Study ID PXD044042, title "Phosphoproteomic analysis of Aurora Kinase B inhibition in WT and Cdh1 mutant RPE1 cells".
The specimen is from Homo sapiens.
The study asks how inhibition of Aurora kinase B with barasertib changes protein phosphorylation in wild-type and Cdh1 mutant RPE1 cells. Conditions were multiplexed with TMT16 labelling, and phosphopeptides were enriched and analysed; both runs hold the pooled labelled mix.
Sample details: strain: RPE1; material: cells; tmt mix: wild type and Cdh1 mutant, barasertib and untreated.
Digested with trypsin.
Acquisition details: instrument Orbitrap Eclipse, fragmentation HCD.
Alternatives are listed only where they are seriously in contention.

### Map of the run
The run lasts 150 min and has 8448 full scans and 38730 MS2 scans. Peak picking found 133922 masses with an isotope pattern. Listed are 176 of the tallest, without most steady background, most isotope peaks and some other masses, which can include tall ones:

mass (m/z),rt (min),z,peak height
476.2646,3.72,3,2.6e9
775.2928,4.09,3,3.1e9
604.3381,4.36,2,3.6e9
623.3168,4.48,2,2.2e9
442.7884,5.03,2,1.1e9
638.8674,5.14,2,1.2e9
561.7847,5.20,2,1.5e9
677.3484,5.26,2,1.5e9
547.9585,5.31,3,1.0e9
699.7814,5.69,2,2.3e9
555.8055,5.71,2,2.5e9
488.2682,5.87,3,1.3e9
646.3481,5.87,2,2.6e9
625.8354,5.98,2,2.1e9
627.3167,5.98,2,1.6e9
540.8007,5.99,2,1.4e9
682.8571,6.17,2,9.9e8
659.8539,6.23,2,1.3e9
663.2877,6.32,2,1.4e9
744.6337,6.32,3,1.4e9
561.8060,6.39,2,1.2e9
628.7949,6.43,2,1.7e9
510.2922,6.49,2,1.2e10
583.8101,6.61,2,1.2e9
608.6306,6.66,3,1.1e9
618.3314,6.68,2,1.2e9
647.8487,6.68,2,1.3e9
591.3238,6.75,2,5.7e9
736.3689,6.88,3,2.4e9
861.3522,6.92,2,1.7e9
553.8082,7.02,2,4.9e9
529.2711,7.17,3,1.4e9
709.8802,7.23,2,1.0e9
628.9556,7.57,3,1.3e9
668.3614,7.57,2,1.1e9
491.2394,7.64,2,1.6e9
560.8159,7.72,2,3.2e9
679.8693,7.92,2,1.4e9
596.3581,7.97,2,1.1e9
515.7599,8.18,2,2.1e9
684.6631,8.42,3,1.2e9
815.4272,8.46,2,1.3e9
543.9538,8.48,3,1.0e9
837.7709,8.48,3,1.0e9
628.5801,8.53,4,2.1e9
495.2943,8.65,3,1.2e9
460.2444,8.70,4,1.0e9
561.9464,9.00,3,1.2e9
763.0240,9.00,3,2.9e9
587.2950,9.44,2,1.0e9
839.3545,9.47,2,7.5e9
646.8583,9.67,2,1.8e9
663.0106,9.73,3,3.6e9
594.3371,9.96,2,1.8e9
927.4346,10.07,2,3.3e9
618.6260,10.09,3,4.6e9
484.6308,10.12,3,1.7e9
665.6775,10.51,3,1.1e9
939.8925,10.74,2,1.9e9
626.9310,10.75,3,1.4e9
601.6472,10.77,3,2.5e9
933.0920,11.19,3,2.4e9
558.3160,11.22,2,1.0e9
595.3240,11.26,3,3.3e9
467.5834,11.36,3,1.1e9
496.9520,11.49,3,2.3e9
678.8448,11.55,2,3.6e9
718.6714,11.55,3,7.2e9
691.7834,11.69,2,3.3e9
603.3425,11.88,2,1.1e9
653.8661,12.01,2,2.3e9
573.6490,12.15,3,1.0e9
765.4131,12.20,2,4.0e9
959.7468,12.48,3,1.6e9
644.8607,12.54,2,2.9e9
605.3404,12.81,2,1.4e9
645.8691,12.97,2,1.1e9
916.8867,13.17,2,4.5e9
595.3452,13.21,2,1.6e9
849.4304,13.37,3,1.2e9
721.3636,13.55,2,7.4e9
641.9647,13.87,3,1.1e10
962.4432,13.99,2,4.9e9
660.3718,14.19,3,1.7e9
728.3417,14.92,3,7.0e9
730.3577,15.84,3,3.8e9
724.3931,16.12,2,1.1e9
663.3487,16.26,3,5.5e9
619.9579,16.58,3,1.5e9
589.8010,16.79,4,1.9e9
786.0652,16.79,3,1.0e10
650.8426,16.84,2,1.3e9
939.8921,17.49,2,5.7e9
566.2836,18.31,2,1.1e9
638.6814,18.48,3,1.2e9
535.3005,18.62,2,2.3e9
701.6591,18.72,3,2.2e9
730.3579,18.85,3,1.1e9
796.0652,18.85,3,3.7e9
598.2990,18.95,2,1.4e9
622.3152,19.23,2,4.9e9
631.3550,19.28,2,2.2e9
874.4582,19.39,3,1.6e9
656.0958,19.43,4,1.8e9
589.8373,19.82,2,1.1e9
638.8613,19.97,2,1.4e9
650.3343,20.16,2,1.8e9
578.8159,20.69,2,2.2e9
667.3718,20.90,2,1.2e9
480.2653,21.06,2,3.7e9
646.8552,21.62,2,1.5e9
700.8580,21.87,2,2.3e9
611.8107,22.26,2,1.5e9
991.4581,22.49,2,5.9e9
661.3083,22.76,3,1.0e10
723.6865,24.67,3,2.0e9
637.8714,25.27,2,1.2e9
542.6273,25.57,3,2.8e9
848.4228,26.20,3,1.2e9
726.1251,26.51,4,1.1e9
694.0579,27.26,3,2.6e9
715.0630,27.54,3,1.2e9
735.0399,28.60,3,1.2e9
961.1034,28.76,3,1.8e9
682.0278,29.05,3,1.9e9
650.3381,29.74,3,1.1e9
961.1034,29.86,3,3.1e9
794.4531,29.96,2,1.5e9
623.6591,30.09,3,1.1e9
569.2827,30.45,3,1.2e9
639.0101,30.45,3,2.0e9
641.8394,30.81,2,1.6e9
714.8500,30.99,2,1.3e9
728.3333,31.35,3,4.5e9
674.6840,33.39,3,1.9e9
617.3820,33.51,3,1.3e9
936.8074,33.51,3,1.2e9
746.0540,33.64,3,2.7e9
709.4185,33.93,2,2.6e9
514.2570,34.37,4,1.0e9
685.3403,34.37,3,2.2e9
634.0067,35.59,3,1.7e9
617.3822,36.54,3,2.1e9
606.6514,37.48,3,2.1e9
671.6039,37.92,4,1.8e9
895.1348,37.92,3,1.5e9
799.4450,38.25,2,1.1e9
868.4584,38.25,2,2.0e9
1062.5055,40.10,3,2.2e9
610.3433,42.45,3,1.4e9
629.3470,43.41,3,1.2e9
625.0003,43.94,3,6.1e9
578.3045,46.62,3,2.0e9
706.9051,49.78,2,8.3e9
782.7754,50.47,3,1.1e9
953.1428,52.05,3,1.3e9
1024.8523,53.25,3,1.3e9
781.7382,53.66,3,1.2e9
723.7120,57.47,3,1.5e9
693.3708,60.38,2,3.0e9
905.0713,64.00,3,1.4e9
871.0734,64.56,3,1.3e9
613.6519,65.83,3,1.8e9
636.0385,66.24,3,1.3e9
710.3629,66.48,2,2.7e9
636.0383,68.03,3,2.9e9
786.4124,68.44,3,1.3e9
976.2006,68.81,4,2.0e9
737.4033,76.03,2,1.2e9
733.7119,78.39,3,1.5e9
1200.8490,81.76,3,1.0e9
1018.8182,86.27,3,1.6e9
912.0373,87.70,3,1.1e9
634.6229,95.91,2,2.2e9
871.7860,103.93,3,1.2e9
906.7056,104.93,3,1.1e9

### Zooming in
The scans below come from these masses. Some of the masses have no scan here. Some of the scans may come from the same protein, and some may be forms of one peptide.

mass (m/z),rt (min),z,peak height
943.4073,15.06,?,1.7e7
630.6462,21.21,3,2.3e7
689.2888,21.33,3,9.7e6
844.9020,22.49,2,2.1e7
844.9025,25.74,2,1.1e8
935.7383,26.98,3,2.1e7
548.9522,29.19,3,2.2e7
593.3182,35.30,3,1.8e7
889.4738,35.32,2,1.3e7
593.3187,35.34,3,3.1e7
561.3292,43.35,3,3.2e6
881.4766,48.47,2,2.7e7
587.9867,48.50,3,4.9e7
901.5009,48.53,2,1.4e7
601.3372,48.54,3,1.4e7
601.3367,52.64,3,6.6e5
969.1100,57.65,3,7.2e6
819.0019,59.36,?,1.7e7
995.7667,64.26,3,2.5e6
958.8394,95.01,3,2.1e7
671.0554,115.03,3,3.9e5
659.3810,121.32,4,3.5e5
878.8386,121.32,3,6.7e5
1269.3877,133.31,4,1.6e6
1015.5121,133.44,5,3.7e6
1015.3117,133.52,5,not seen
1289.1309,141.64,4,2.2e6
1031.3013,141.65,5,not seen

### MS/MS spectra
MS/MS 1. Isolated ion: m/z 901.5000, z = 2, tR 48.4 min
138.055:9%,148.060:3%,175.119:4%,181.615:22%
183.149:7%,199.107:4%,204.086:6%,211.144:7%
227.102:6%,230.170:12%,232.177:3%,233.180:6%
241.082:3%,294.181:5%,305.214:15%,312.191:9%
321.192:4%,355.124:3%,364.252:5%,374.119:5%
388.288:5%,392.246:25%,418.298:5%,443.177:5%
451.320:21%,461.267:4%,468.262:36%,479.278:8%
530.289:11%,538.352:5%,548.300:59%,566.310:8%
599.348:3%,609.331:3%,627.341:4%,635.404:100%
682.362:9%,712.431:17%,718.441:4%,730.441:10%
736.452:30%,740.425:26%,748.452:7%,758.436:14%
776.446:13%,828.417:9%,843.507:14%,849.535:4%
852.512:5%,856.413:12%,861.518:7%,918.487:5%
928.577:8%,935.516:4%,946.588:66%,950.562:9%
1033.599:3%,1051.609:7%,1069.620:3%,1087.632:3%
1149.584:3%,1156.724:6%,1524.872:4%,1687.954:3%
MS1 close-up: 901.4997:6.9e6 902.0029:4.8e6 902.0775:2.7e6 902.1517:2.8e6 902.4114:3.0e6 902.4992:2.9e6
Possible identities:
1. [TMTpro]-SSS[Phospho]PIPLTPSK[TMTpro] 0.99
From: MSL complex subunit 3 (MSL3, Q8N5Y2)
Labelled peaks: 635.404 y3; 946.588 y6; 548.300 b3-H3PO4; 736.452 y4; 392.246 b1; 451.320 y1; 305.214 intact tag; 758.436 b5-H3PO4; 856.413 b5; 312.191 int PLT; 828.417 a5; 928.577 y6-H2O; 479.278 b2; 183.149 int PI-CO; 211.144 int PI; 1156.724 y8; 852.512 parent-H3PO4^2+; 538.352 y2; 294.181 int PLT-H2O; 364.252 a1; 461.267 b2-H2O; 718.441 y4-H2O; 199.107 int TP; 849.535 y5; 1069.620 b8-H3PO4; 1149.584 b8-H2O

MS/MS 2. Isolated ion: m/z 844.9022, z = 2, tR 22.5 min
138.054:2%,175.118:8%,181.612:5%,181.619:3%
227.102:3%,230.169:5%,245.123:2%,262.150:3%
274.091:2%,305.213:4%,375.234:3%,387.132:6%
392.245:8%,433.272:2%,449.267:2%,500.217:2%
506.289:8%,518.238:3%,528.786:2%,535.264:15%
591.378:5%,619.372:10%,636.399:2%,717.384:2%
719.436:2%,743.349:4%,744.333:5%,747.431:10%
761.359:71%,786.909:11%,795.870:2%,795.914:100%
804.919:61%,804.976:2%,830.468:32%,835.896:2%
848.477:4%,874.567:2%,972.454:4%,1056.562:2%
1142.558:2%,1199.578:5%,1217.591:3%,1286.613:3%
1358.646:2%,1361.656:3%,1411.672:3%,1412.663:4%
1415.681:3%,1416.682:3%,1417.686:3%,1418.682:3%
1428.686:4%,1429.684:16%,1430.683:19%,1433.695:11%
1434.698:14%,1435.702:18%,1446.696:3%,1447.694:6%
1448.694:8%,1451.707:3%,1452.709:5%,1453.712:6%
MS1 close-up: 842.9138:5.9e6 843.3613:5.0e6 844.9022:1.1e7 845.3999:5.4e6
Possible identities:
1. [TMTpro]-SGGLQT[Phospho]PEC[Carbamidomethyl]LSR 0.99
From: Forkhead box protein K1 (FOXK1, P85037)
Labelled peaks: 795.914 parent-H3PO4^2+; 761.359 y6; 830.468 b6-H3PO4; 535.264 y4; 747.431 b5; 619.372 b4; 392.245 b1; 506.289 b3; 175.118 y1; 387.132 int PEC[Carbamidomethyl]; 1199.578 y11-H3PO4; 591.378 a4; 744.333 y6-NH3; 305.213 intact tag; 743.349 y6-H2O; 972.454 y8-H3PO4; 375.234 y3; 262.150 y2; 227.102 int PE; 518.238 y4-NH3; 245.123 y2-NH3; 449.267 b2; 1142.558 y10-H3PO4; 835.896 parent-H2O^2+; 1056.562 b8-H3PO4; 500.217 int PEC[Carbamidomethyl]L; 719.436 a5

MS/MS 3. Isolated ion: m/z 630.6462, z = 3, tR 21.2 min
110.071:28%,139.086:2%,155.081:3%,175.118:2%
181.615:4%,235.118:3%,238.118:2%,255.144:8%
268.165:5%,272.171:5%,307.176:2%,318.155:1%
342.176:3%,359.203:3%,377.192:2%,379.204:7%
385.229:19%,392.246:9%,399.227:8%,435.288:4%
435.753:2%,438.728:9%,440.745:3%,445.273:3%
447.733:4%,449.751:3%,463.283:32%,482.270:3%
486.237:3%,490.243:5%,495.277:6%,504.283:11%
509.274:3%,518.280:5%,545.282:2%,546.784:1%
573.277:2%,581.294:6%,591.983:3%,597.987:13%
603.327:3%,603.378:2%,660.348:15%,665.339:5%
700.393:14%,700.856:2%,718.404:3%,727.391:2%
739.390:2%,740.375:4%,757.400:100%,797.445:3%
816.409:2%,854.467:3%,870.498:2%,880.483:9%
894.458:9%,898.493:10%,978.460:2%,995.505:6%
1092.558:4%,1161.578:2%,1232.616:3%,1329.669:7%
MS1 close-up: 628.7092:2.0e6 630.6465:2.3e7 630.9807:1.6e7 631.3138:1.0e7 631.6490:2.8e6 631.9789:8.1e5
Possible identities:
1. [TMTpro]-SAPAS[Phospho]PTHPGLMSPR 0.99
From: Forkhead box protein K1 (FOXK1, P85037)
Labelled peaks: 757.400 y7; 463.283 b2; 110.071 H immonium; 660.348 y6; 700.393 b5-H3PO4; 597.987 parent-H3PO4^3+; 898.493 b7-H3PO4; 894.458 y8; 438.728 y8-H2O^2+; 392.246 b1; 255.144 y2-NH3; 379.204 y7^2+; 1329.669 y13-H3PO4; 581.294 y11-H3PO4^2+; 995.505 y9; 268.165 int PGL; 665.339 y13-H3PO4^2+; 518.280 b8-H3PO4^2+; 490.243 y4; 272.171 y2; 447.733 y8^2+; 740.375 y7-NH3; 1092.558 y10; 435.288 a2; 603.327 y5; 486.237 int PGLMS; 155.081 int PG; 445.273 b2-H2O; 235.118 int HP; 359.203 y3; 1232.616 y12-H3PO4; 797.445 b6-H3PO4; 342.176 y3-NH3; 175.118 y1; 739.390 y7-H2O; 978.460 b7-H2O; 1161.578 y11-H3PO4; 546.784 y10^2+

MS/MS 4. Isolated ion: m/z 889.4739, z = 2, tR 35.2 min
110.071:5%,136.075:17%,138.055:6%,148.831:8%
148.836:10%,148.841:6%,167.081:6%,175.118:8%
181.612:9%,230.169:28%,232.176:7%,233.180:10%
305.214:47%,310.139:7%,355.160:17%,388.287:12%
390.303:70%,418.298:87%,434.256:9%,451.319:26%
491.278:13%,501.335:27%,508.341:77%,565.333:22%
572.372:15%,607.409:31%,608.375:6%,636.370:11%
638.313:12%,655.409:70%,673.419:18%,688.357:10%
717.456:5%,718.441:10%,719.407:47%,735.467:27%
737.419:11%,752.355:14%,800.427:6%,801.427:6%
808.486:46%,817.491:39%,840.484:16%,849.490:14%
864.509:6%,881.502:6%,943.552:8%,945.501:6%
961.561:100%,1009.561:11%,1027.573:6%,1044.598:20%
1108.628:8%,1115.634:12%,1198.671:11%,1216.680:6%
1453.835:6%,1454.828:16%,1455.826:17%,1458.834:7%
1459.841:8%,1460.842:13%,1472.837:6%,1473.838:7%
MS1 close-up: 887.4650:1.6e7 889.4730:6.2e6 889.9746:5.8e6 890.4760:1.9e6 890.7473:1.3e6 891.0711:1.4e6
Possible identities:
1. [TMTpro]-IM[Oxidation]AT[Phospho]PEQVGK[TMTpro] 0.99
From: X-ray repair cross-complementing protein 6 (XRCC6, P12956)
Labelled peaks: 961.561 y6; 418.298 b1; 508.341 y2; 390.303 a1; 719.407 b4-H3PO4; 305.214 intact tag; 607.409 y3; 501.335 b2-CH4SO; 735.467 y4; 451.319 y1; 565.333 b2; 1044.598 y7-H3PO4; 355.160 int PEQ; 840.484 parent-H3PO4^2+; 572.372 b3-CH4SO; 1115.634 y8-H3PO4; 636.370 b3; 718.441 y4-NH3; 943.552 y6-H2O; 864.509 y5; 608.375 a3; 945.501 b6-H3PO4; 717.456 y4-H2O

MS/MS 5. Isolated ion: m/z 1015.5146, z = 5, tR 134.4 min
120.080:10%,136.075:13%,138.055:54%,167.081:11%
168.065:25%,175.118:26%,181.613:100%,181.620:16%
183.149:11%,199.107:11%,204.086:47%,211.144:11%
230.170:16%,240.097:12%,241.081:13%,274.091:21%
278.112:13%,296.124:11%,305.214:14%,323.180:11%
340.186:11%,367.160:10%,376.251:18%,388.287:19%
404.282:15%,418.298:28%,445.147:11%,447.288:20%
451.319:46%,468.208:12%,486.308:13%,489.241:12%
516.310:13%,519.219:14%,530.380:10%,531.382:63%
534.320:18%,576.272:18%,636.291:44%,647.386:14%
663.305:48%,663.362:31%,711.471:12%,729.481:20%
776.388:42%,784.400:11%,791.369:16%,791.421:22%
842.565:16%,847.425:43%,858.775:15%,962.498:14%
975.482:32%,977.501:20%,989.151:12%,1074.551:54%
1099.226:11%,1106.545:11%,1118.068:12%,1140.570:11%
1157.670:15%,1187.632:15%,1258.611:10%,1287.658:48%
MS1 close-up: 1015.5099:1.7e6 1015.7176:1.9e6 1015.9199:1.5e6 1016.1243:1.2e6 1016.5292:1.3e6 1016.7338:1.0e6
Possible identities:
1. [TMTpro]-AASEQQADTSGGDS[Phospho]PK[TMTpro]DESK[TMTpro]PPFSYAQLIVQAISSAQDR selected as M+1 0.35
2. [TMTpro]-AASEQQADT[Phospho]SGGDSPK[TMTpro]DESK[TMTpro]PPFSYAQLIVQAISSAQDR selected as M+1 0.15
3. [TMTpro]-AASEQQADTS[Phospho]GGDSPK[TMTpro]DESK[TMTpro]PPFSYAQLIVQAISSAQDR selected as M+1 0.10
4. [TMTpro]-AASEQQADTSGGDSPK[TMTpro]DESK[TMTpro]PPFS[Phospho]YAQLIVQAISSAQDR selected as M+1 0.10
5. something else 0.30
The site of the modification is ambiguous.
From: Forkhead box protein K1 (FOXK1, P85037), if the peptide is right
Labelled peaks for the leading candidate: 1074.551 y10; 663.305 y6; 847.425 y8; 776.388 y7; 975.482 y9; 663.362 b4; 175.118 y1; 791.421 b5; 447.288 b2; 534.320 b3; 576.272 y5; 376.251 b1; 1187.632 y11; 305.214 intact tag; 516.310 b3-H2O; 136.075 Y immonium; 489.241 y4; 120.080 F immonium

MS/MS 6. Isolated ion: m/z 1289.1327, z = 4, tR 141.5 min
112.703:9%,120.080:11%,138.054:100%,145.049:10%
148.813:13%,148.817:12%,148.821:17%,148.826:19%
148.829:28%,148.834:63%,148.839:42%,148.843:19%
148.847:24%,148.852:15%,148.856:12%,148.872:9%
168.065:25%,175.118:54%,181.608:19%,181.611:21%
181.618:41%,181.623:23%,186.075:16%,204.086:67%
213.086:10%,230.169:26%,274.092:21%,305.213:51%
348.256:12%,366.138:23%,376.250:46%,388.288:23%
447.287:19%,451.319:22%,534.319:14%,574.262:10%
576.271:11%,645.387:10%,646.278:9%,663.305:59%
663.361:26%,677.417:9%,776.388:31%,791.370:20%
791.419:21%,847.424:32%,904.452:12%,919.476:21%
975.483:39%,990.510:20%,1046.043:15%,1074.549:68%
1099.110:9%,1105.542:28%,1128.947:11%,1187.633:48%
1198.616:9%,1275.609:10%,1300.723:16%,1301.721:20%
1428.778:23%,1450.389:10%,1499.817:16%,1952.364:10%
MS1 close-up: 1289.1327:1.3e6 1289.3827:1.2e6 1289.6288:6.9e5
Possible identities:
1. [TMTpro]-AASEQQADTSGGDS[Phospho]PK[TMTpro]DES[Phospho]K[TMTpro]PPFSYAQLIVQAISSAQDR selected as M+1 0.30
2. [TMTpro]-AASEQQADTS[Phospho]GGDS[Phospho]PK[TMTpro]DESK[TMTpro]PPFSYAQLIVQAISSAQDR selected as M+1 0.25
3. [TMTpro]-AASEQQADT[Phospho]SGGDS[Phospho]PK[TMTpro]DESK[TMTpro]PPFSYAQLIVQAISSAQDR selected as M+1 0.15
4. [TMTpro]-AASEQQADTS[Phospho]GGDSPK[TMTpro]DES[Phospho]K[TMTpro]PPFSYAQLIVQAISSAQDR selected as M+1 0.05
5. something else 0.25
The site of the modification is ambiguous.
From: Forkhead box protein K1 (FOXK1, P85037)
Labelled peaks for the leading candidate: 1074.549 y10; 663.305 y6; 175.118 y1; 305.213 intact tag; 1187.633 y11; 376.250 b1; 975.483 y9; 847.424 y8; 776.388 y7; 1105.542 b8; 663.361 b4; 1428.778 y13; 919.476 b6; 791.419 b5; 990.510 b7; 1301.721 y12 M+1; 447.287 b2; 1499.817 y14; 1300.723 y12; 1046.043 y19^2+; 534.319 b3; 348.256 a1; 576.271 y5; 120.080 F immonium; 1275.609 b10-H2O; 645.387 int PK[TMTpro]D; 646.278 y6-NH3

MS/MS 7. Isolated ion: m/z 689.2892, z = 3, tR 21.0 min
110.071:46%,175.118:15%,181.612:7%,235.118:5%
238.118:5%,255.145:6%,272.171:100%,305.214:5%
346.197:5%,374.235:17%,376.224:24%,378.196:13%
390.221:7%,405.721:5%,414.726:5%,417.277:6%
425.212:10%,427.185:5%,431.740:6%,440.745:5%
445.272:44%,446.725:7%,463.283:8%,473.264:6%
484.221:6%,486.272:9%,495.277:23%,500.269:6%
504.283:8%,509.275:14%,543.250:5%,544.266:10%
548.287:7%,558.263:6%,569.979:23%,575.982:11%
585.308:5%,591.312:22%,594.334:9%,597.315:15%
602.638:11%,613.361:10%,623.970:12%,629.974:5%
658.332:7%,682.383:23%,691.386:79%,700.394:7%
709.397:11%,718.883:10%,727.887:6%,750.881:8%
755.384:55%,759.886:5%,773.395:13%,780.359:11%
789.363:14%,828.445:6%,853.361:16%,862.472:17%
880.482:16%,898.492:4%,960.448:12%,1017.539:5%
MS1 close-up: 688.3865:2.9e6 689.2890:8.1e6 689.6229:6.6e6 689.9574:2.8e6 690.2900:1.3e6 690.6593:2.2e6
Possible identities:
1. [TMTpro]-S[Phospho]APASPT[Phospho]HPGLM[Oxidation]S[Phospho]PR 0.65
2. [TMTpro]-S[Phospho]APAS[Phospho]PTHPGLM[Oxidation]S[Phospho]PR 0.30
The site of the modification is ambiguous.
From: Forkhead box protein K1 (FOXK1, P85037)
Labelled peaks for the leading candidate: 272.171 y2; 755.384 y7-H3PO4; 110.071 H immonium; 445.272 b2-H3PO4; 853.361 y7; 175.118 y1; 789.363 y7-CH4SO; 378.196 y7-H3PO4^2+; 780.359 b5-H2O; 613.361 b4-H3PO4; 658.332 y6-H3PO4; 700.394 b5-H3PO4; 446.725 y8-H3PO4^2+; 558.263 b8-H3PO4^2+; 255.145 y2-NH3; 427.185 y7^2+; 305.214 intact tag; 543.250 b2

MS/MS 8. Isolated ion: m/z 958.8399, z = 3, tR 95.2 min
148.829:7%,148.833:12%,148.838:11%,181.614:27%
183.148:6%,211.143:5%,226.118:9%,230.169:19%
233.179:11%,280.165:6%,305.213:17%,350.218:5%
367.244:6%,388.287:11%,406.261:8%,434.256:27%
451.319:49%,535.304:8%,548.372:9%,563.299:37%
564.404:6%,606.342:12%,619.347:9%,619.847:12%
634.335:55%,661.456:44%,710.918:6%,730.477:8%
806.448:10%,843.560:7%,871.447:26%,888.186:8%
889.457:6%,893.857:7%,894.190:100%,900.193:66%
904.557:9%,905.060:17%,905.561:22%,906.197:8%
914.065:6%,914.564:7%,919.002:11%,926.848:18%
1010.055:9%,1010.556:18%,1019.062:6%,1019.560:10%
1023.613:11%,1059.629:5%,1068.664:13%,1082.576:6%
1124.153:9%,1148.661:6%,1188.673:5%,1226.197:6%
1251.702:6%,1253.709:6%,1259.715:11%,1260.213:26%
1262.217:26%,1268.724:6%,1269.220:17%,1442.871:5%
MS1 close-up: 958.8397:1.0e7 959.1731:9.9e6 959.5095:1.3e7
Possible identities:
1. [TMTpro]-EEAPAS[Phospho]PLRPLYPQIS[Phospho]PLK[TMTpro] 0.98
From: Forkhead box protein K1 (FOXK1, P85037)
Labelled peaks: 634.335 b3; 451.319 y1; 661.456 y3; 563.299 b2; 434.256 b1; 871.447 b6-H3PO4; 905.561 y13-H3PO4^2+ M+2; 905.060 y13-H3PO4^2+ M+1; 305.213 intact tag; 1068.664 y7-H3PO4; 619.847 b9-H3PO4^2+ M+1; 606.342 a3; 619.347 b9-H3PO4^2+; 904.557 y13-H3PO4^2+; 535.304 y6^2+; 730.477 y4-H3PO4; 406.261 a1; 843.560 y5-H3PO4; 367.244 int PLR; 564.404 y2

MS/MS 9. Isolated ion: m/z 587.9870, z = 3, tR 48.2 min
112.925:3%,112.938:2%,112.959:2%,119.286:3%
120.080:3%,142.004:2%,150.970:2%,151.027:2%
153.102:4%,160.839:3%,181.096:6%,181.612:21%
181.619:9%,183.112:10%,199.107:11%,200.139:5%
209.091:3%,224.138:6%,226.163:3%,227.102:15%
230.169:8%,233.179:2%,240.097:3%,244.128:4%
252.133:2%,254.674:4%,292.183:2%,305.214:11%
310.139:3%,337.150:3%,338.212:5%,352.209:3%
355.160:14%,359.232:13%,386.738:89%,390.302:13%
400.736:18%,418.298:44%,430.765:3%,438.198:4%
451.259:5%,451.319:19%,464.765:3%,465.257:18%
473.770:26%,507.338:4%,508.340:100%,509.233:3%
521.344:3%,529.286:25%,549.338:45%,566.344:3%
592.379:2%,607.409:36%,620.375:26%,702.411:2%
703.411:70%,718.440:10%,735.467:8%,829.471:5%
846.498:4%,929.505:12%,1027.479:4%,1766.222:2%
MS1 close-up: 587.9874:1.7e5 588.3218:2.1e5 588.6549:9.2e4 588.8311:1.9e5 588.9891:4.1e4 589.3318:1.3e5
Against scan 4, this peptide measures about 15.99 Da lighter. Shared peaks include scan 4's b1, y1, y2, y3 and y4. Shifted by that mass: scan 4's b2 to 549.338, b3 to 620.375.
Possible identities:
1. [TMTpro]-IMAT[Phospho]PEQVGK[TMTpro] 0.99
From: X-ray repair cross-complementing protein 6 (XRCC6, P12956)
Labelled peaks: 508.340 y2; 703.411 b4-H3PO4; 549.338 b2; 418.298 b1; 607.409 y3; 620.375 b3; 451.319 y1; 227.102 int PE; 355.160 int PEQ; 390.302 a1; 929.505 b6-H3PO4; 199.107 int PE-CO; 305.214 intact tag; 718.440 y4-NH3; 735.467 y4; 846.498 y5-H2O; 254.674 y2^2+; 1027.479 b6; 337.150 int PEQ-H2O; 521.344 a2; 226.163 y1^2+; 209.091 int PE-H2O; 592.379 a3

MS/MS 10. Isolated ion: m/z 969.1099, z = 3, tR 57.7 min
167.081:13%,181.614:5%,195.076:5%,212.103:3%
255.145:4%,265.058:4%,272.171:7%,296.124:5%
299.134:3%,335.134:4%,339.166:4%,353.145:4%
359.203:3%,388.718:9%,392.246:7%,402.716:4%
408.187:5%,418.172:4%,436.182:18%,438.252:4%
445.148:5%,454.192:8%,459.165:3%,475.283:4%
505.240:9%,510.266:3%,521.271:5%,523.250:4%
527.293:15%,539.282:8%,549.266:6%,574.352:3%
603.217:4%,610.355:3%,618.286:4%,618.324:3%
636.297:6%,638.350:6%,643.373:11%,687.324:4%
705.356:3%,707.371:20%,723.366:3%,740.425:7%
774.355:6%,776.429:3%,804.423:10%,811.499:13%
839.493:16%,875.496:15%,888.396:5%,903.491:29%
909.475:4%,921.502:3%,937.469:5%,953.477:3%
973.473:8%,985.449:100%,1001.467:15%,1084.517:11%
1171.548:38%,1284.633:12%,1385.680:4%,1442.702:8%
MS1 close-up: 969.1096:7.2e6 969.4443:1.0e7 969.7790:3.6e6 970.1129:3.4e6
Possible identities:
1. [TMTpro]-SM[Oxidation]VS[Phospho]PVPS[Phospho]PTGTISVPNSC[Carbamidomethyl]PASPR 0.90
2. [TMTpro]-SM[Oxidation]VS[Phospho]PVPSPT[Phospho]GTISVPNSC[Carbamidomethyl]PASPR 0.05
The site of the modification is ambiguous.
From: Forkhead box protein K1 (FOXK1, P85037)
Labelled peaks for the leading candidate: 985.449 y9; 1171.548 y11; 903.491 b6-H3PO4; 707.371 b4-H3PO4; 527.293 y5; 1001.467 b6; 1284.633 y12; 1084.517 y10; 804.423 b5-H3PO4; 539.282 b2; 973.473 a6; 1442.702 y14; 272.171 y2; 392.246 b1; 638.350 b3; 774.355 y7; 521.271 b2-H2O; 937.469 b6-CH4SO; 888.396 y8; 265.058 int S[Phospho]P; 255.145 y2-NH3; 475.283 b2-CH4SO; 687.324 y6; 1385.680 y13; 510.266 y5-NH3; 212.103 int PN; 953.477 y19-H3PO4^2+; 574.352 b3-CH4SO; 459.165 int PNSC[Carbamidomethyl]; 610.355 a3; 359.203 y3; 299.134 int PNS

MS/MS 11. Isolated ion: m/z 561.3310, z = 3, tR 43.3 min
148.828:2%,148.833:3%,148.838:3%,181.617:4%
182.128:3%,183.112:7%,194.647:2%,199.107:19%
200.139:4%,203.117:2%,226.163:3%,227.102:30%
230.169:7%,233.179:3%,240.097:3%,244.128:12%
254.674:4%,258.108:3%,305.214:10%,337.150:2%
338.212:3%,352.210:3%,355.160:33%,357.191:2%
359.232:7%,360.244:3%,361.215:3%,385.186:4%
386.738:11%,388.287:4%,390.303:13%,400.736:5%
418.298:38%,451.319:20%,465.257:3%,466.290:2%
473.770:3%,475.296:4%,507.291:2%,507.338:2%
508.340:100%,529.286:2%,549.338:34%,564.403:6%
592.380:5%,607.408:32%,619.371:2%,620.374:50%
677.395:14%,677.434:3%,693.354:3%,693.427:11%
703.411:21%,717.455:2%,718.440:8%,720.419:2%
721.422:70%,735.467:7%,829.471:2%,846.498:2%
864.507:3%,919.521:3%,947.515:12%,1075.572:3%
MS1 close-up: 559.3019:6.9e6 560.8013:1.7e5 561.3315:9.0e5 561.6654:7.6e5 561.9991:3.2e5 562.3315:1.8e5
Compared with scan 9, the neutral mass is about 79.97 Da lighter. Recurring here: scan 9's b2, b3, y1, y1^2+, y2, y2^2+, y3 and y4. Shifted by that mass: that scan's b6 to 947.515.
Possible identities:
1. [TMTpro]-IMATPEQVGK[TMTpro] 0.99
From: X-ray repair cross-complementing protein 6 (XRCC6, P12956)
Labelled peaks: 508.340 y2; 721.422 b4; 620.374 b3; 418.298 b1; 549.338 b2; 355.160 int PEQ; 607.408 y3; 227.102 int PE; 703.411 b4-H2O; 451.319 y1; 199.107 int TP; 390.303 a1; 947.515 b6; 693.427 a4; 305.214 intact tag; 718.440 y4-NH3; 735.467 y4; 592.380 a3; 254.674 y2^2+; 240.097 int EQ-H2O; 864.507 y5; 919.521 a6; 258.108 int EQ; 226.163 y1^2+; 1075.572 b7; 337.150 int PEQ-H2O; 717.455 y4-H2O; 846.498 y5-H2O

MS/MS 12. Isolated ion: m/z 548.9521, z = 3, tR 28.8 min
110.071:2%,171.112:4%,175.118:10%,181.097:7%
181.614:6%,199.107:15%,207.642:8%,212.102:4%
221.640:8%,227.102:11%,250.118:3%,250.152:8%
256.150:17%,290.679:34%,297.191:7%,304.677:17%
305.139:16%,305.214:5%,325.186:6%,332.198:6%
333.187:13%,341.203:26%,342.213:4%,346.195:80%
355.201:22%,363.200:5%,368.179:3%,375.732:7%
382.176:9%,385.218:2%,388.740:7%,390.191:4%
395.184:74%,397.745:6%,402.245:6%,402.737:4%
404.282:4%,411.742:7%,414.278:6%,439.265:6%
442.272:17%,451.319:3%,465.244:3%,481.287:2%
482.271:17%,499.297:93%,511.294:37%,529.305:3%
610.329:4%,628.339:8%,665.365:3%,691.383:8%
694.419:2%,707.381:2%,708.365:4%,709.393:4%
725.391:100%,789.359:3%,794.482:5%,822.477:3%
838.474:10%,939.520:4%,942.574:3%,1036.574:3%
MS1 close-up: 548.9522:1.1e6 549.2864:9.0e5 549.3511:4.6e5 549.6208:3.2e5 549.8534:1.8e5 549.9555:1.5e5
Possible identities:
1. [TMTpro]-HS[Phospho]PTLPEPGGLR 0.99
From: RNA-binding protein MEX3D (MEX3D, Q86XN8)
Labelled peaks: 725.391 y7; 499.297 y5; 346.195 y10^3+; 395.184 b4-H2O^2+; 511.294 b2-H3PO4; 355.201 b4-H3PO4^2+; 256.150 b2-H3PO4^2+; 304.677 b3-H3PO4^2+; 442.272 b1; 482.271 y5-NH3; 305.139 b2^2+; 199.107 int PT; 227.102 int PE; 838.474 y8; 175.118 y1; 628.339 y6; 221.640 b1^2+; 250.152 y5^2+; 411.742 b5-H3PO4^2+; 181.097 int PT-H2O; 414.278 a1; 325.186 int PGGL; 402.245 y4; 305.214 intact tag; 363.200 y7^2+; 212.102 int PGG; 610.329 y6-H2O; 708.365 y7-NH3; 939.520 y9; 709.393 b4-H3PO4; 171.112 int GL; 822.477 b5-H3PO4; 789.359 b4-H2O; 1036.574 y10; 110.071 H immonium; 385.218 y4-NH3; 707.381 y7-H2O

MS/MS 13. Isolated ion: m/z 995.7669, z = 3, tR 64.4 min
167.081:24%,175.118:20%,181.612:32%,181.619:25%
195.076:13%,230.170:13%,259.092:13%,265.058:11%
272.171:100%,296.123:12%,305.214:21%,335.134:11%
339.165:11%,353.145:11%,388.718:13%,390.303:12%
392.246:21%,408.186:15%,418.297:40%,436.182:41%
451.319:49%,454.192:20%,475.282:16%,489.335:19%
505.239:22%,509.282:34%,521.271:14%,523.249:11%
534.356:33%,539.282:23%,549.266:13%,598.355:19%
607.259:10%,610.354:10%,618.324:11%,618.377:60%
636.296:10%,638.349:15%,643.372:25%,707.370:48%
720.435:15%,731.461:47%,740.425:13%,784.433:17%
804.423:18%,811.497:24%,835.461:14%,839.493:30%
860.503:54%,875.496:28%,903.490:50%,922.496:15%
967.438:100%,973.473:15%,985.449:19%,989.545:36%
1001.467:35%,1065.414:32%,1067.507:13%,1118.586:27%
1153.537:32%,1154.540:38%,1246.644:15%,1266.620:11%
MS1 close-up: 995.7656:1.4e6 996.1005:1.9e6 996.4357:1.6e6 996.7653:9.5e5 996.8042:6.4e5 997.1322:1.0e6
Compared with scan 10, this peptide measures about 79.97 Da heavier. Shared peaks include scan 10's b1, b2, b3, b6 and y2. Moved by the same mass: that scan's y5 to 607.259, y9 to 1065.414.
Possible identities:
1. [TMTpro]-SM[Oxidation]VS[Phospho]PVPS[Phospho]PTGTISVPNSC[Carbamidomethyl]PAS[Phospho]PR 0.80
2. [TMTpro]-SM[Oxidation]VS[Phospho]PVPSPTGT[Phospho]ISVPNSC[Carbamidomethyl]PAS[Phospho]PR 0.10
3. [TMTpro]-SM[Oxidation]VS[Phospho]PVPSPT[Phospho]GTISVPNSC[Carbamidomethyl]PAS[Phospho]PR 0.05
The site of the modification is ambiguous.
From: Forkhead box protein K1 (FOXK1, P85037)
Labelled peaks for the leading candidate: 967.438 y9-H3PO4; 272.171 y2; 903.490 b6-H3PO4; 707.370 b4-H3PO4; 1154.540 y11-H3PO4 M+1; 1001.467 b6; 509.282 y5-H3PO4; 1153.537 y11-H3PO4; 1065.414 y9; 539.282 b2; 305.214 intact tag; 392.246 b1; 175.118 y1; 804.423 b5-H3PO4; 475.282 b2-CH4SO; 973.473 a6; 638.349 b3; 521.271 b2-H2O; 1266.620 y12-H3PO4; 610.354 a3; 607.259 y5

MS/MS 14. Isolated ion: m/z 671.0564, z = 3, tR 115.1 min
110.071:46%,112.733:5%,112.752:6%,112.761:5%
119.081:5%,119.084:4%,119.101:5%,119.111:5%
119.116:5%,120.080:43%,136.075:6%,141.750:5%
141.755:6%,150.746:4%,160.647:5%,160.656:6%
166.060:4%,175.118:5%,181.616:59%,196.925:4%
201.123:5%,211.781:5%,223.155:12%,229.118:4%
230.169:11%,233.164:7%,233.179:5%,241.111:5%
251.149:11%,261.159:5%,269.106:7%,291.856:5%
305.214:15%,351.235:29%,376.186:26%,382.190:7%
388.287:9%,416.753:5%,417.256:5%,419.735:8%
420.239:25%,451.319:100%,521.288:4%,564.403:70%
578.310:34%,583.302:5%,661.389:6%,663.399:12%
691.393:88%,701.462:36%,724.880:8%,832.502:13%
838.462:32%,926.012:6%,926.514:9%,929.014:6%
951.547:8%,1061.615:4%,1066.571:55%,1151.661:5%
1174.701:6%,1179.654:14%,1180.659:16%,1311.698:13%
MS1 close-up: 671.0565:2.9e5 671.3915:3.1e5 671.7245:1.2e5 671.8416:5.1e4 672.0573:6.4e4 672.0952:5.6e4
Possible identities:
1. [TMTpro]-DTGIFLDLMHLK[TMTpro] 0.99
From: X-ray repair cross-complementing protein 6 (XRCC6, P12956)
Labelled peaks: 451.319 y1; 691.393 b4; 564.403 y2; 1066.571 b7; 110.071 H immonium; 120.080 F immonium; 701.462 y3; 578.310 b3; 838.462 b5; 351.235 y3^2+; 376.186 int FLD; 420.239 b1; 1180.659 b8 M+1; 305.214 intact tag; 1179.654 b8; 832.502 y4; 223.155 int HL-CO; 663.399 a4; 251.149 int HL; 951.547 b6; 382.190 int LMH; 269.106 int MH; 233.164 int IF-CO; 241.111 int MH-CO; 201.123 int LD-CO; 1151.661 a8; 416.753 y4^2+; 261.159 int IF; 521.288 b2; 229.118 int LD

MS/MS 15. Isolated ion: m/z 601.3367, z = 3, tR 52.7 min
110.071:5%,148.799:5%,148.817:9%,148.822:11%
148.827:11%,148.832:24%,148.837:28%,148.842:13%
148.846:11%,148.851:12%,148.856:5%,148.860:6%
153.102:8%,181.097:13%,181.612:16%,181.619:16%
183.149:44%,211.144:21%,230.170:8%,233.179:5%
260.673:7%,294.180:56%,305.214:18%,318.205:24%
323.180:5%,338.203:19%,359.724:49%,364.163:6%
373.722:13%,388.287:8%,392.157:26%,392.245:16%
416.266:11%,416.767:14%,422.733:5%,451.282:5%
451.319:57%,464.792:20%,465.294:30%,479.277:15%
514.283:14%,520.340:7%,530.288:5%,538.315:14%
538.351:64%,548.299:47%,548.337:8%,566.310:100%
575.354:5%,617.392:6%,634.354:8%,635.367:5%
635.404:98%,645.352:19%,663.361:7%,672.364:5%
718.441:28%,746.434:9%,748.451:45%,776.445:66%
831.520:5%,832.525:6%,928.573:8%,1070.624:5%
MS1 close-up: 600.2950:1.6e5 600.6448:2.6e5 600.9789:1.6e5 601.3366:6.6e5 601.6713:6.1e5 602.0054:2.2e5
The same neutral mass as scan 1, in a different charge state, but 4 min later. A modification may sit on another residue here, which would move the fragments between the two sites. Shared peaks include that scan's b1, b2, y1, y2 and y3.
Possible identities:
1. [TMTpro]-SSSPIPLT[Phospho]PSK[TMTpro] 0.99
From: MSL complex subunit 3 (MSL3, Q8N5Y2)
Labelled peaks: 566.310 b3; 635.404 y3; 776.445 b5; 538.351 y2; 451.319 y1; 359.724 y4-H3PO4^2+; 548.299 b3-H2O; 748.451 a5; 183.149 int PI-CO; 718.441 y4-H3PO4; 392.157 int PLT[Phospho]; 318.205 y3^2+; 211.144 int PI; 464.792 y6-H3PO4^2+; 645.352 b4-H2O; 305.214 intact tag; 392.245 b1; 479.277 b2; 538.315 a3; 416.266 y5-H3PO4^2+; 928.573 y6-H3PO4; 520.340 y2-H2O; 663.361 b4; 260.673 y2-H2O^2+; 617.392 y3-H2O; 635.367 a4; 831.520 y5-H3PO4; 451.282 a2

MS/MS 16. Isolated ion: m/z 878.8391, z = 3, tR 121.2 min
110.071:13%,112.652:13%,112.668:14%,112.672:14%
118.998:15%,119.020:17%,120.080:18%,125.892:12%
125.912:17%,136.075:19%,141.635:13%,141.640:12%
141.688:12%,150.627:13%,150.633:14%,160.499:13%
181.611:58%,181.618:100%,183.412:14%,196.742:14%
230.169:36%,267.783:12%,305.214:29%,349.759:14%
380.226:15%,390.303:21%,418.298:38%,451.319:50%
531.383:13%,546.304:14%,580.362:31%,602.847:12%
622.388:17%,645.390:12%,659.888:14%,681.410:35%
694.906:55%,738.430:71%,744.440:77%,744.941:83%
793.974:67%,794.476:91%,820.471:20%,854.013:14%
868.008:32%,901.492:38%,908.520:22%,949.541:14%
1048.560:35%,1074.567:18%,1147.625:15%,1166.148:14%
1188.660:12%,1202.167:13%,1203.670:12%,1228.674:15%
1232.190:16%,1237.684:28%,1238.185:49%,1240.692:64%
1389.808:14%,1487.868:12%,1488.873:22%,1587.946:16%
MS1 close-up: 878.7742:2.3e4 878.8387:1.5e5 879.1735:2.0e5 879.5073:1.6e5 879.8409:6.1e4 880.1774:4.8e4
Possible identities:
1. [TMTpro]-IISSDRDLLAVVFYGTEK[TMTpro] 0.99
From: X-ray repair cross-complementing protein 6 (XRCC6, P12956)
Labelled peaks: 794.476 b12^2+ M+1; 744.941 b11^2+ M+1; 744.440 b11^2+; 738.430 y4; 793.974 b12^2+; 694.906 b10^2+; 451.319 y1; 901.492 y5; 418.298 b1; 1048.560 y6; 681.410 y3; 580.362 y2; 305.214 intact tag; 1488.873 b11 M+1; 390.303 a1; 820.471 b5; 136.075 Y immonium; 120.080 F immonium; 1074.567 b7-NH3; 1147.625 y7; 546.304 b7^2+; 531.383 b2; 602.847 b8^2+; 1487.868 b11

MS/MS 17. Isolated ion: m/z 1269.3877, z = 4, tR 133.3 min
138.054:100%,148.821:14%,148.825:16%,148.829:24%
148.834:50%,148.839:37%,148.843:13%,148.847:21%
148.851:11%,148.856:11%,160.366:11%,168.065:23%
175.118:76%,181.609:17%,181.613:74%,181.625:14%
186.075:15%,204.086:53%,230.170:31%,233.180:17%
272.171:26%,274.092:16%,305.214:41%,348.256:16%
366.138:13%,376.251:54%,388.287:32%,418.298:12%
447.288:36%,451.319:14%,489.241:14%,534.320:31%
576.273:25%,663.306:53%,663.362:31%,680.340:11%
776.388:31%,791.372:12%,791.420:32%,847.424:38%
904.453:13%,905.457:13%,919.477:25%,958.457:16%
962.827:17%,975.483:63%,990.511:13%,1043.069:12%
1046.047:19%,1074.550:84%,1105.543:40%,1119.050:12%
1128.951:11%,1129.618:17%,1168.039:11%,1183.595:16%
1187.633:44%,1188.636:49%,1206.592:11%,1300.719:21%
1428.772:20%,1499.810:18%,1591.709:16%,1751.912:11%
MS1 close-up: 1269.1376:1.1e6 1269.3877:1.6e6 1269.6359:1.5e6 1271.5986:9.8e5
Possible identities:
1. [TMTpro]-AASEQQADTSGGDS[Phospho]PK[TMTpro]DESK[TMTpro]PPFSYAQLIVQAISSAQDR selected as M+2 0.65
2. [TMTpro]-AASEQQADTS[Phospho]GGDSPK[TMTpro]DESK[TMTpro]PPFSYAQLIVQAISSAQDR selected as M+2 0.20
3. [TMTpro]-AASEQQADTSGGDSPK[TMTpro]DES[Phospho]K[TMTpro]PPFSYAQLIVQAISSAQDR selected as M+2 0.05
The site of the modification is ambiguous.
From: Forkhead box protein K1 (FOXK1, P85037)
Labelled peaks for the leading candidate: 1074.550 y10; 175.118 y1; 975.483 y9; 376.251 b1; 663.306 y6; 1188.636 y11 M+1; 1187.633 y11; 305.214 intact tag; 1105.543 b8; 847.424 y8; 447.288 b2; 791.420 b5; 776.388 y7; 534.320 b3; 663.362 b4; 576.273 y5; 919.477 b6; 1300.719 y12; 1428.772 y13; 1046.047 y19^2+; 1499.810 y14; 1591.709 b14-H3PO4; 348.256 a1; 958.457 y9-NH3; 489.241 y4; 990.511 b7; 1206.592 b9

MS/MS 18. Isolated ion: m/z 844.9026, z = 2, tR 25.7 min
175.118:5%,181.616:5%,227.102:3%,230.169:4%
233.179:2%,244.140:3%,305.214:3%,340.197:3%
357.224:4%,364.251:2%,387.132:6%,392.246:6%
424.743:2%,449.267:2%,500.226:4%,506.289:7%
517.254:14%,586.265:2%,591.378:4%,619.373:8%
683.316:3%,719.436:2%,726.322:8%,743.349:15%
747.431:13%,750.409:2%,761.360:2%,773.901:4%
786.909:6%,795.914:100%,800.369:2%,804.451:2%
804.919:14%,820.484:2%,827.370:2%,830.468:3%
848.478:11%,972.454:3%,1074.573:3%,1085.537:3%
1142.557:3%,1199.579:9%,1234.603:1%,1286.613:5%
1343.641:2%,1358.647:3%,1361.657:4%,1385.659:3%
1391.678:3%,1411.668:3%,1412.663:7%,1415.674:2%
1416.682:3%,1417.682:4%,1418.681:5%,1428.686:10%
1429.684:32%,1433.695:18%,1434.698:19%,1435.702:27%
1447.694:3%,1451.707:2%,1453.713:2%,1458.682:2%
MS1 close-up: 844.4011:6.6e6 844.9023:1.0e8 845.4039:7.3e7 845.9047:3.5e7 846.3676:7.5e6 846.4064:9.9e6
The same precursor as scan 2, but 3 min later. A modification may sit on another residue here, which would move the fragments between the two sites. Recurring here: that scan's b1, b2, b3, b4, b5 and y1.
Possible identities:
1. [TMTpro]-SGGLQTPEC[Carbamidomethyl]LS[Phospho]R 0.99
From: Forkhead box protein K1 (FOXK1, P85037)
Labelled peaks: 795.914 parent-H3PO4^2+; 743.349 y6-H3PO4; 517.254 y4-H3PO4; 747.431 b5; 848.478 b6; 1199.579 y11-H3PO4; 619.373 b4; 506.289 b3; 392.246 b1; 387.132 int PEC[Carbamidomethyl]; 175.118 y1; 591.378 a4; 357.224 y3-H3PO4; 972.454 y8-H3PO4; 1074.573 b8; 244.140 y2-H3PO4; 305.214 intact tag; 227.102 int PE; 830.468 b6-H2O; 1142.557 y10-H3PO4; 1085.537 y9-H3PO4; 449.267 b2; 820.484 a6; 719.436 a5; 364.251 a1; 1234.603 b9

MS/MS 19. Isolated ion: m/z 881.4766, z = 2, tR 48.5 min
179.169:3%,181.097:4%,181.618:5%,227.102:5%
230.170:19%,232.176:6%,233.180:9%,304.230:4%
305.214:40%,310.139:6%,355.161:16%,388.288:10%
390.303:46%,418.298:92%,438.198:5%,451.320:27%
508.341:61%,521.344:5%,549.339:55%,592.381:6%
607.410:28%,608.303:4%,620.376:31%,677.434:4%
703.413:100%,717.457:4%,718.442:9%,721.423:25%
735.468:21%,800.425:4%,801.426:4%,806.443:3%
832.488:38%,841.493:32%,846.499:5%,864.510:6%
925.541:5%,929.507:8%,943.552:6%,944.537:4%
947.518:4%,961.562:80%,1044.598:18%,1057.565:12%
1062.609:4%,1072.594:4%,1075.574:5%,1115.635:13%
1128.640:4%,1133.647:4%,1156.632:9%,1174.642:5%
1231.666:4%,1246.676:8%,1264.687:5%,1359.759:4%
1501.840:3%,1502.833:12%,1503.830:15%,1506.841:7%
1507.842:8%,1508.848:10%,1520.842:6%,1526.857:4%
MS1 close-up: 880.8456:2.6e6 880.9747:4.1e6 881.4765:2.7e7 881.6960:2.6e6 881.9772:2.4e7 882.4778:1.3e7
Same neutral mass as scan 9, in a different charge state and at about the same time. Recurring here: that scan's b1, b2, b3, y1, y2, y3 and y4.
Possible identities:
1. [TMTpro]-IMAT[Phospho]PEQVGK[TMTpro] 0.99
From: X-ray repair cross-complementing protein 6 (XRCC6, P12956)
Labelled peaks: 703.413 b4-H3PO4; 418.298 b1; 961.562 y6; 508.341 y2; 549.339 b2; 390.303 a1; 305.214 intact tag; 832.488 parent-H3PO4^2+; 620.376 b3; 607.410 y3; 451.320 y1; 735.468 y4; 1044.598 y7-H3PO4; 355.161 int PEQ; 1115.635 y8-H3PO4; 1057.565 b7-H3PO4; 1156.632 b8-H3PO4; 718.442 y4-NH3; 1246.676 y9-H3PO4; 929.507 b6-H3PO4; 864.510 y5; 592.381 a3; 943.552 y6-H2O; 521.344 a2; 846.499 y5-H2O; 227.102 int PE; 717.457 y4-H2O; 944.537 y6-NH3

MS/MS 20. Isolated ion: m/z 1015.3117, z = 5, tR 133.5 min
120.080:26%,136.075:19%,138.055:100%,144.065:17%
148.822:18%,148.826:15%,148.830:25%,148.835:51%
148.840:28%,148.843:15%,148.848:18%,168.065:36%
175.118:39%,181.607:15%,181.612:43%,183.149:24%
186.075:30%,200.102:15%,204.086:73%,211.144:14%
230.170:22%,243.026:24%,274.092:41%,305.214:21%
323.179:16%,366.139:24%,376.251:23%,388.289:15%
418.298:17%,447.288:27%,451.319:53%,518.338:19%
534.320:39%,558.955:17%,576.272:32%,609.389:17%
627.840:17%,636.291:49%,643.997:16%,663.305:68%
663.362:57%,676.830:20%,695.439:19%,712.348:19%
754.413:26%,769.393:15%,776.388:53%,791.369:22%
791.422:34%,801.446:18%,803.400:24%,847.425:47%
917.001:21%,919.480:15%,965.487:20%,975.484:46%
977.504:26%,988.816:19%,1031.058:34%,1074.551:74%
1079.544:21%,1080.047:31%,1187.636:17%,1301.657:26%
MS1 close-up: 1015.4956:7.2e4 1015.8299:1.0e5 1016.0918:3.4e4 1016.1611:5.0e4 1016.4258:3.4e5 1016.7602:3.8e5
Possible identities:
1. [TMTpro]-AASEQQADTSGGDS[Phospho]PK[TMTpro]DESK[TMTpro]PPFSYAQLIVQAISSAQDR 0.40
2. [TMTpro]-AASEQQADT[Phospho]SGGDSPK[TMTpro]DESK[TMTpro]PPFSYAQLIVQAISSAQDR 0.15
3. [TMTpro]-AASEQQADTS[Phospho]GGDSPK[TMTpro]DESK[TMTpro]PPFSYAQLIVQAISSAQDR 0.15
4. [TMTpro]-AASEQQADTSGGDSPK[TMTpro]DESK[TMTpro]PPFS[Phospho]YAQLIVQAISSAQDR 0.10
5. something else 0.20
The site of the modification is ambiguous.
From: Forkhead box protein K1 (FOXK1, P85037), if the peptide is right
Labelled peaks for the leading candidate: 1074.551 y10; 663.305 y6; 663.362 b4; 776.388 y7; 847.425 y8; 975.484 y9; 534.320 b3; 175.118 y1; 791.422 b5; 576.272 y5; 447.288 b2; 120.080 F immonium; 376.251 b1; 305.214 intact tag; 136.075 Y immonium; 1187.636 y11; 919.480 b6

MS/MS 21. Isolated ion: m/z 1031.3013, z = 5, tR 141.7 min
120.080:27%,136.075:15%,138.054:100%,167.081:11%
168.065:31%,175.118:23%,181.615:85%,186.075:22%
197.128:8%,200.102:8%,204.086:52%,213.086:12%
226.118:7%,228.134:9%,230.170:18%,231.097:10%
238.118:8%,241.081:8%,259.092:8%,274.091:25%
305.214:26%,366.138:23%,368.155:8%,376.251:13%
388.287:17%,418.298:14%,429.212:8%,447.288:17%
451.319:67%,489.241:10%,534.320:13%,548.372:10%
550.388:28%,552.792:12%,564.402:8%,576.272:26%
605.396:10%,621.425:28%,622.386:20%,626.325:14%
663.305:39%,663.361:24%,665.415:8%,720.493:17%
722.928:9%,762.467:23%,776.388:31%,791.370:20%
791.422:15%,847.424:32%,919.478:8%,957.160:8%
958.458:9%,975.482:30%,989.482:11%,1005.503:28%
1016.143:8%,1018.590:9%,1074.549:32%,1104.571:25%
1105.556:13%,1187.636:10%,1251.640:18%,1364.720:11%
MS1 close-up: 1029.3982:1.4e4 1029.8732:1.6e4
Possible identities:
1. [TMTpro]-AASEQQADTSGGDS[Phospho]PK[TMTpro]DESK[TMTpro]PPFS[Phospho]YAQLIVQAISSAQDR 0.20
2. [TMTpro]-AASEQQADTSGGDS[Phospho]PK[TMTpro]DES[Phospho]K[TMTpro]PPFSYAQLIVQAISSAQDR 0.15
3. [TMTpro]-AASEQQADTS[Phospho]GGDS[Phospho]PK[TMTpro]DESK[TMTpro]PPFSYAQLIVQAISSAQDR 0.15
4. [TMTpro]-AASEQQADTSGGDS[Phospho]PK[TMTpro]DESK[TMTpro]PPFSY[Phospho]AQLIVQAISSAQDR 0.05
5. something else 0.45
The site of the modification is ambiguous.
From: Forkhead box protein K1 (FOXK1, P85037), if the peptide is right
Labelled peaks for the leading candidate: 663.305 y6; 1074.549 y10; 847.424 y8; 776.388 y7; 975.482 y9; 120.080 F immonium; 305.214 intact tag; 576.272 y5; 663.361 b4; 175.118 y1; 447.288 b2; 791.422 b5; 136.075 Y immonium; 534.320 b3; 376.251 b1; 1187.636 y11; 489.241 y4; 958.458 y9-NH3; 919.478 b6

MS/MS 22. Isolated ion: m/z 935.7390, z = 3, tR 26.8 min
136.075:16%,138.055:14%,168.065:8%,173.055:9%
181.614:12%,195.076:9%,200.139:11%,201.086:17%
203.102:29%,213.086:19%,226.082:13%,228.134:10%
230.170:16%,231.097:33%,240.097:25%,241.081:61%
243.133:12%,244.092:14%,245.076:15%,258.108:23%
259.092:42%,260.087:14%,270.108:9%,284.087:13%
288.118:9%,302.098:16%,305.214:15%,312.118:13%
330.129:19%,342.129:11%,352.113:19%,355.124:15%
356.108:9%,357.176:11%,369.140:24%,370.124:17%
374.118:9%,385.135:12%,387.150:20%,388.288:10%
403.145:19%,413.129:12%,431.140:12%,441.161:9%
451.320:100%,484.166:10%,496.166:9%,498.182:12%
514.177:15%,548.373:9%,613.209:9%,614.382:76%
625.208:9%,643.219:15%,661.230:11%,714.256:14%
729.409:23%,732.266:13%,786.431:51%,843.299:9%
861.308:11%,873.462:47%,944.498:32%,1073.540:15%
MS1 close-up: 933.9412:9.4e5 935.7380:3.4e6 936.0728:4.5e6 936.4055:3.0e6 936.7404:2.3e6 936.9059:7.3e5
Possible identities:
1. TEGDEEAEEEQEENLEASGDYK[TMTpro] 0.99
From: X-ray repair cross-complementing protein 6 (XRCC6, P12956)
Labelled peaks: 451.320 y1; 614.382 y2; 241.081 int EE-H2O; 786.431 y4; 873.462 y5; 259.092 int EE; 231.097 b2; 944.498 y6; 203.102 a2; 240.097 int EQ-H2O; 369.140 int EEQ-H2O; 258.108 int EQ; 729.409 y3; 387.150 int EEQ; 213.086 b2-H2O; 403.145 b4; 330.129 int EEA; 201.086 int EA; 136.075 Y immonium; 302.098 int EGD; 1073.540 y7; 305.214 intact tag; 245.076 int DE; 643.219 b6-H2O; 514.177 b5-H2O; 260.087 int SGD; 244.092 int EN; 714.256 b7-H2O; 312.118 int EEA-H2O; 226.082 int EN-H2O; 284.087 int EGD-H2O; 732.266 b7; 243.133 int LE; 385.135 b4-H2O; 431.140 int EGDE; 200.139 int NL-CO; 861.308 b8; 357.176 int ENL; 661.230 b6; 228.134 int NL; 173.055 int GD; 270.108 b3-H2O; 843.299 b8-H2O; 288.118 b3; 374.118 int DEE; 356.108 int DEE-H2O

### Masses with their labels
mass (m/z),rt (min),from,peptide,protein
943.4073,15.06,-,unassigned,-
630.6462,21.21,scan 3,[TMTpro]-SAPAS[Phospho]PTHPGLMSPR,FOXK1
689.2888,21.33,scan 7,[TMTpro]-S[Phospho]APASPT[Phospho]HPGLM[Oxidation]S[Phospho]PR (site uncertain),FOXK1
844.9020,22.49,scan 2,[TMTpro]-SGGLQT[Phospho]PEC[Carbamidomethyl]LSR,FOXK1
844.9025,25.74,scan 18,[TMTpro]-SGGLQTPEC[Carbamidomethyl]LS[Phospho]R,FOXK1
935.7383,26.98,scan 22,TEGDEEAEEEQEENLEASGDYK[TMTpro],XRCC6
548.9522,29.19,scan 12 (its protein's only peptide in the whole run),[TMTpro]-HS[Phospho]PTLPEPGGLR,MEX3D (rests on one peptide)
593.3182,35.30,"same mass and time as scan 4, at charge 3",[TMTpro]-IM[Oxidation]AT[Phospho]PEQVGK[TMTpro],XRCC6
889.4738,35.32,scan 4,[TMTpro]-IM[Oxidation]AT[Phospho]PEQVGK[TMTpro],XRCC6
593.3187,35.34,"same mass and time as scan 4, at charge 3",[TMTpro]-IM[Oxidation]AT[Phospho]PEQVGK[TMTpro],XRCC6
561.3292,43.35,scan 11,[TMTpro]-IMATPEQVGK[TMTpro],XRCC6
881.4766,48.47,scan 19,[TMTpro]-IMAT[Phospho]PEQVGK[TMTpro],XRCC6
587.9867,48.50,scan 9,[TMTpro]-IMAT[Phospho]PEQVGK[TMTpro],XRCC6
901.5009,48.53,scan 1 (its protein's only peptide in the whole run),[TMTpro]-SSS[Phospho]PIPLTPSK[TMTpro],MSL3 (rests on one peptide)
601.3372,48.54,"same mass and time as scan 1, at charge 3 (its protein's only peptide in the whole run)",[TMTpro]-SSS[Phospho]PIPLTPSK[TMTpro],MSL3 (rests on one peptide)
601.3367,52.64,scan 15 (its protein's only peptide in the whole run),[TMTpro]-SSSPIPLT[Phospho]PSK[TMTpro],MSL3 (rests on one peptide)
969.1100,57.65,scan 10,[TMTpro]-SM[Oxidation]VS[Phospho]PVPS[Phospho]PTGTISVPNSC[Carbamidomethyl]PASPR (site uncertain),FOXK1
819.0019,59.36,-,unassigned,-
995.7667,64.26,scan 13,[TMTpro]-SM[Oxidation]VS[Phospho]PVPS[Phospho]PTGTISVPNSC[Carbamidomethyl]PAS[Phospho]PR (site uncertain),FOXK1
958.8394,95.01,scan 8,[TMTpro]-EEAPAS[Phospho]PLRPLYPQIS[Phospho]PLK[TMTpro],FOXK1
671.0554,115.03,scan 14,[TMTpro]-DTGIFLDLMHLK[TMTpro],XRCC6
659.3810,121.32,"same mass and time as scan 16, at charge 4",[TMTpro]-IISSDRDLLAVVFYGTEK[TMTpro],XRCC6
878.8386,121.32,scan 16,[TMTpro]-IISSDRDLLAVVFYGTEK[TMTpro],XRCC6
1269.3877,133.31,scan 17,[TMTpro]-AASEQQADTSGGDS[Phospho]PK[TMTpro]DESK[TMTpro]PPFSYAQLIVQAISSAQDR selected as M+2 (site uncertain),FOXK1
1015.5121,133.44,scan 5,[TMTpro]-AASEQQADTSGGDS[Phospho]PK[TMTpro]DESK[TMTpro]PPFSYAQLIVQAISSAQDR selected as M+1 (only a guess),"FOXK1, if the peptide is right"
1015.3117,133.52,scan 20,[TMTpro]-AASEQQADTSGGDS[Phospho]PK[TMTpro]DESK[TMTpro]PPFSYAQLIVQAISSAQDR (only a guess),"FOXK1, if the peptide is right"
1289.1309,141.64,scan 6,[TMTpro]-AASEQQADTSGGDS[Phospho]PK[TMTpro]DES[Phospho]K[TMTpro]PPFSYAQLIVQAISSAQDR selected as M+1 (site uncertain),FOXK1
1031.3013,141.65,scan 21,[TMTpro]-AASEQQADTSGGDS[Phospho]PK[TMTpro]DESK[TMTpro]PPFS[Phospho]YAQLIVQAISSAQDR (only a guess),"FOXK1, if the peptide is right"

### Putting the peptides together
- Scans 2, 3, 6, 7, 8, 10, 13, 17 and 18: 5 peptides of Forkhead box protein K1 (FOXK1, P85037). These scans cover residues 208-226, 236-259, 286-324 and 416-442 of its 733 residues. Scans 5, 20 and 21 may belong here too.
- Scans 4, 9, 11, 14, 16, 19 and 22: 4 peptides of X-ray repair cross-complementing protein 6 (XRCC6, P12956). These scans cover residues 10-31, 75-92, 195-206 and 452-461 of its 609 residues.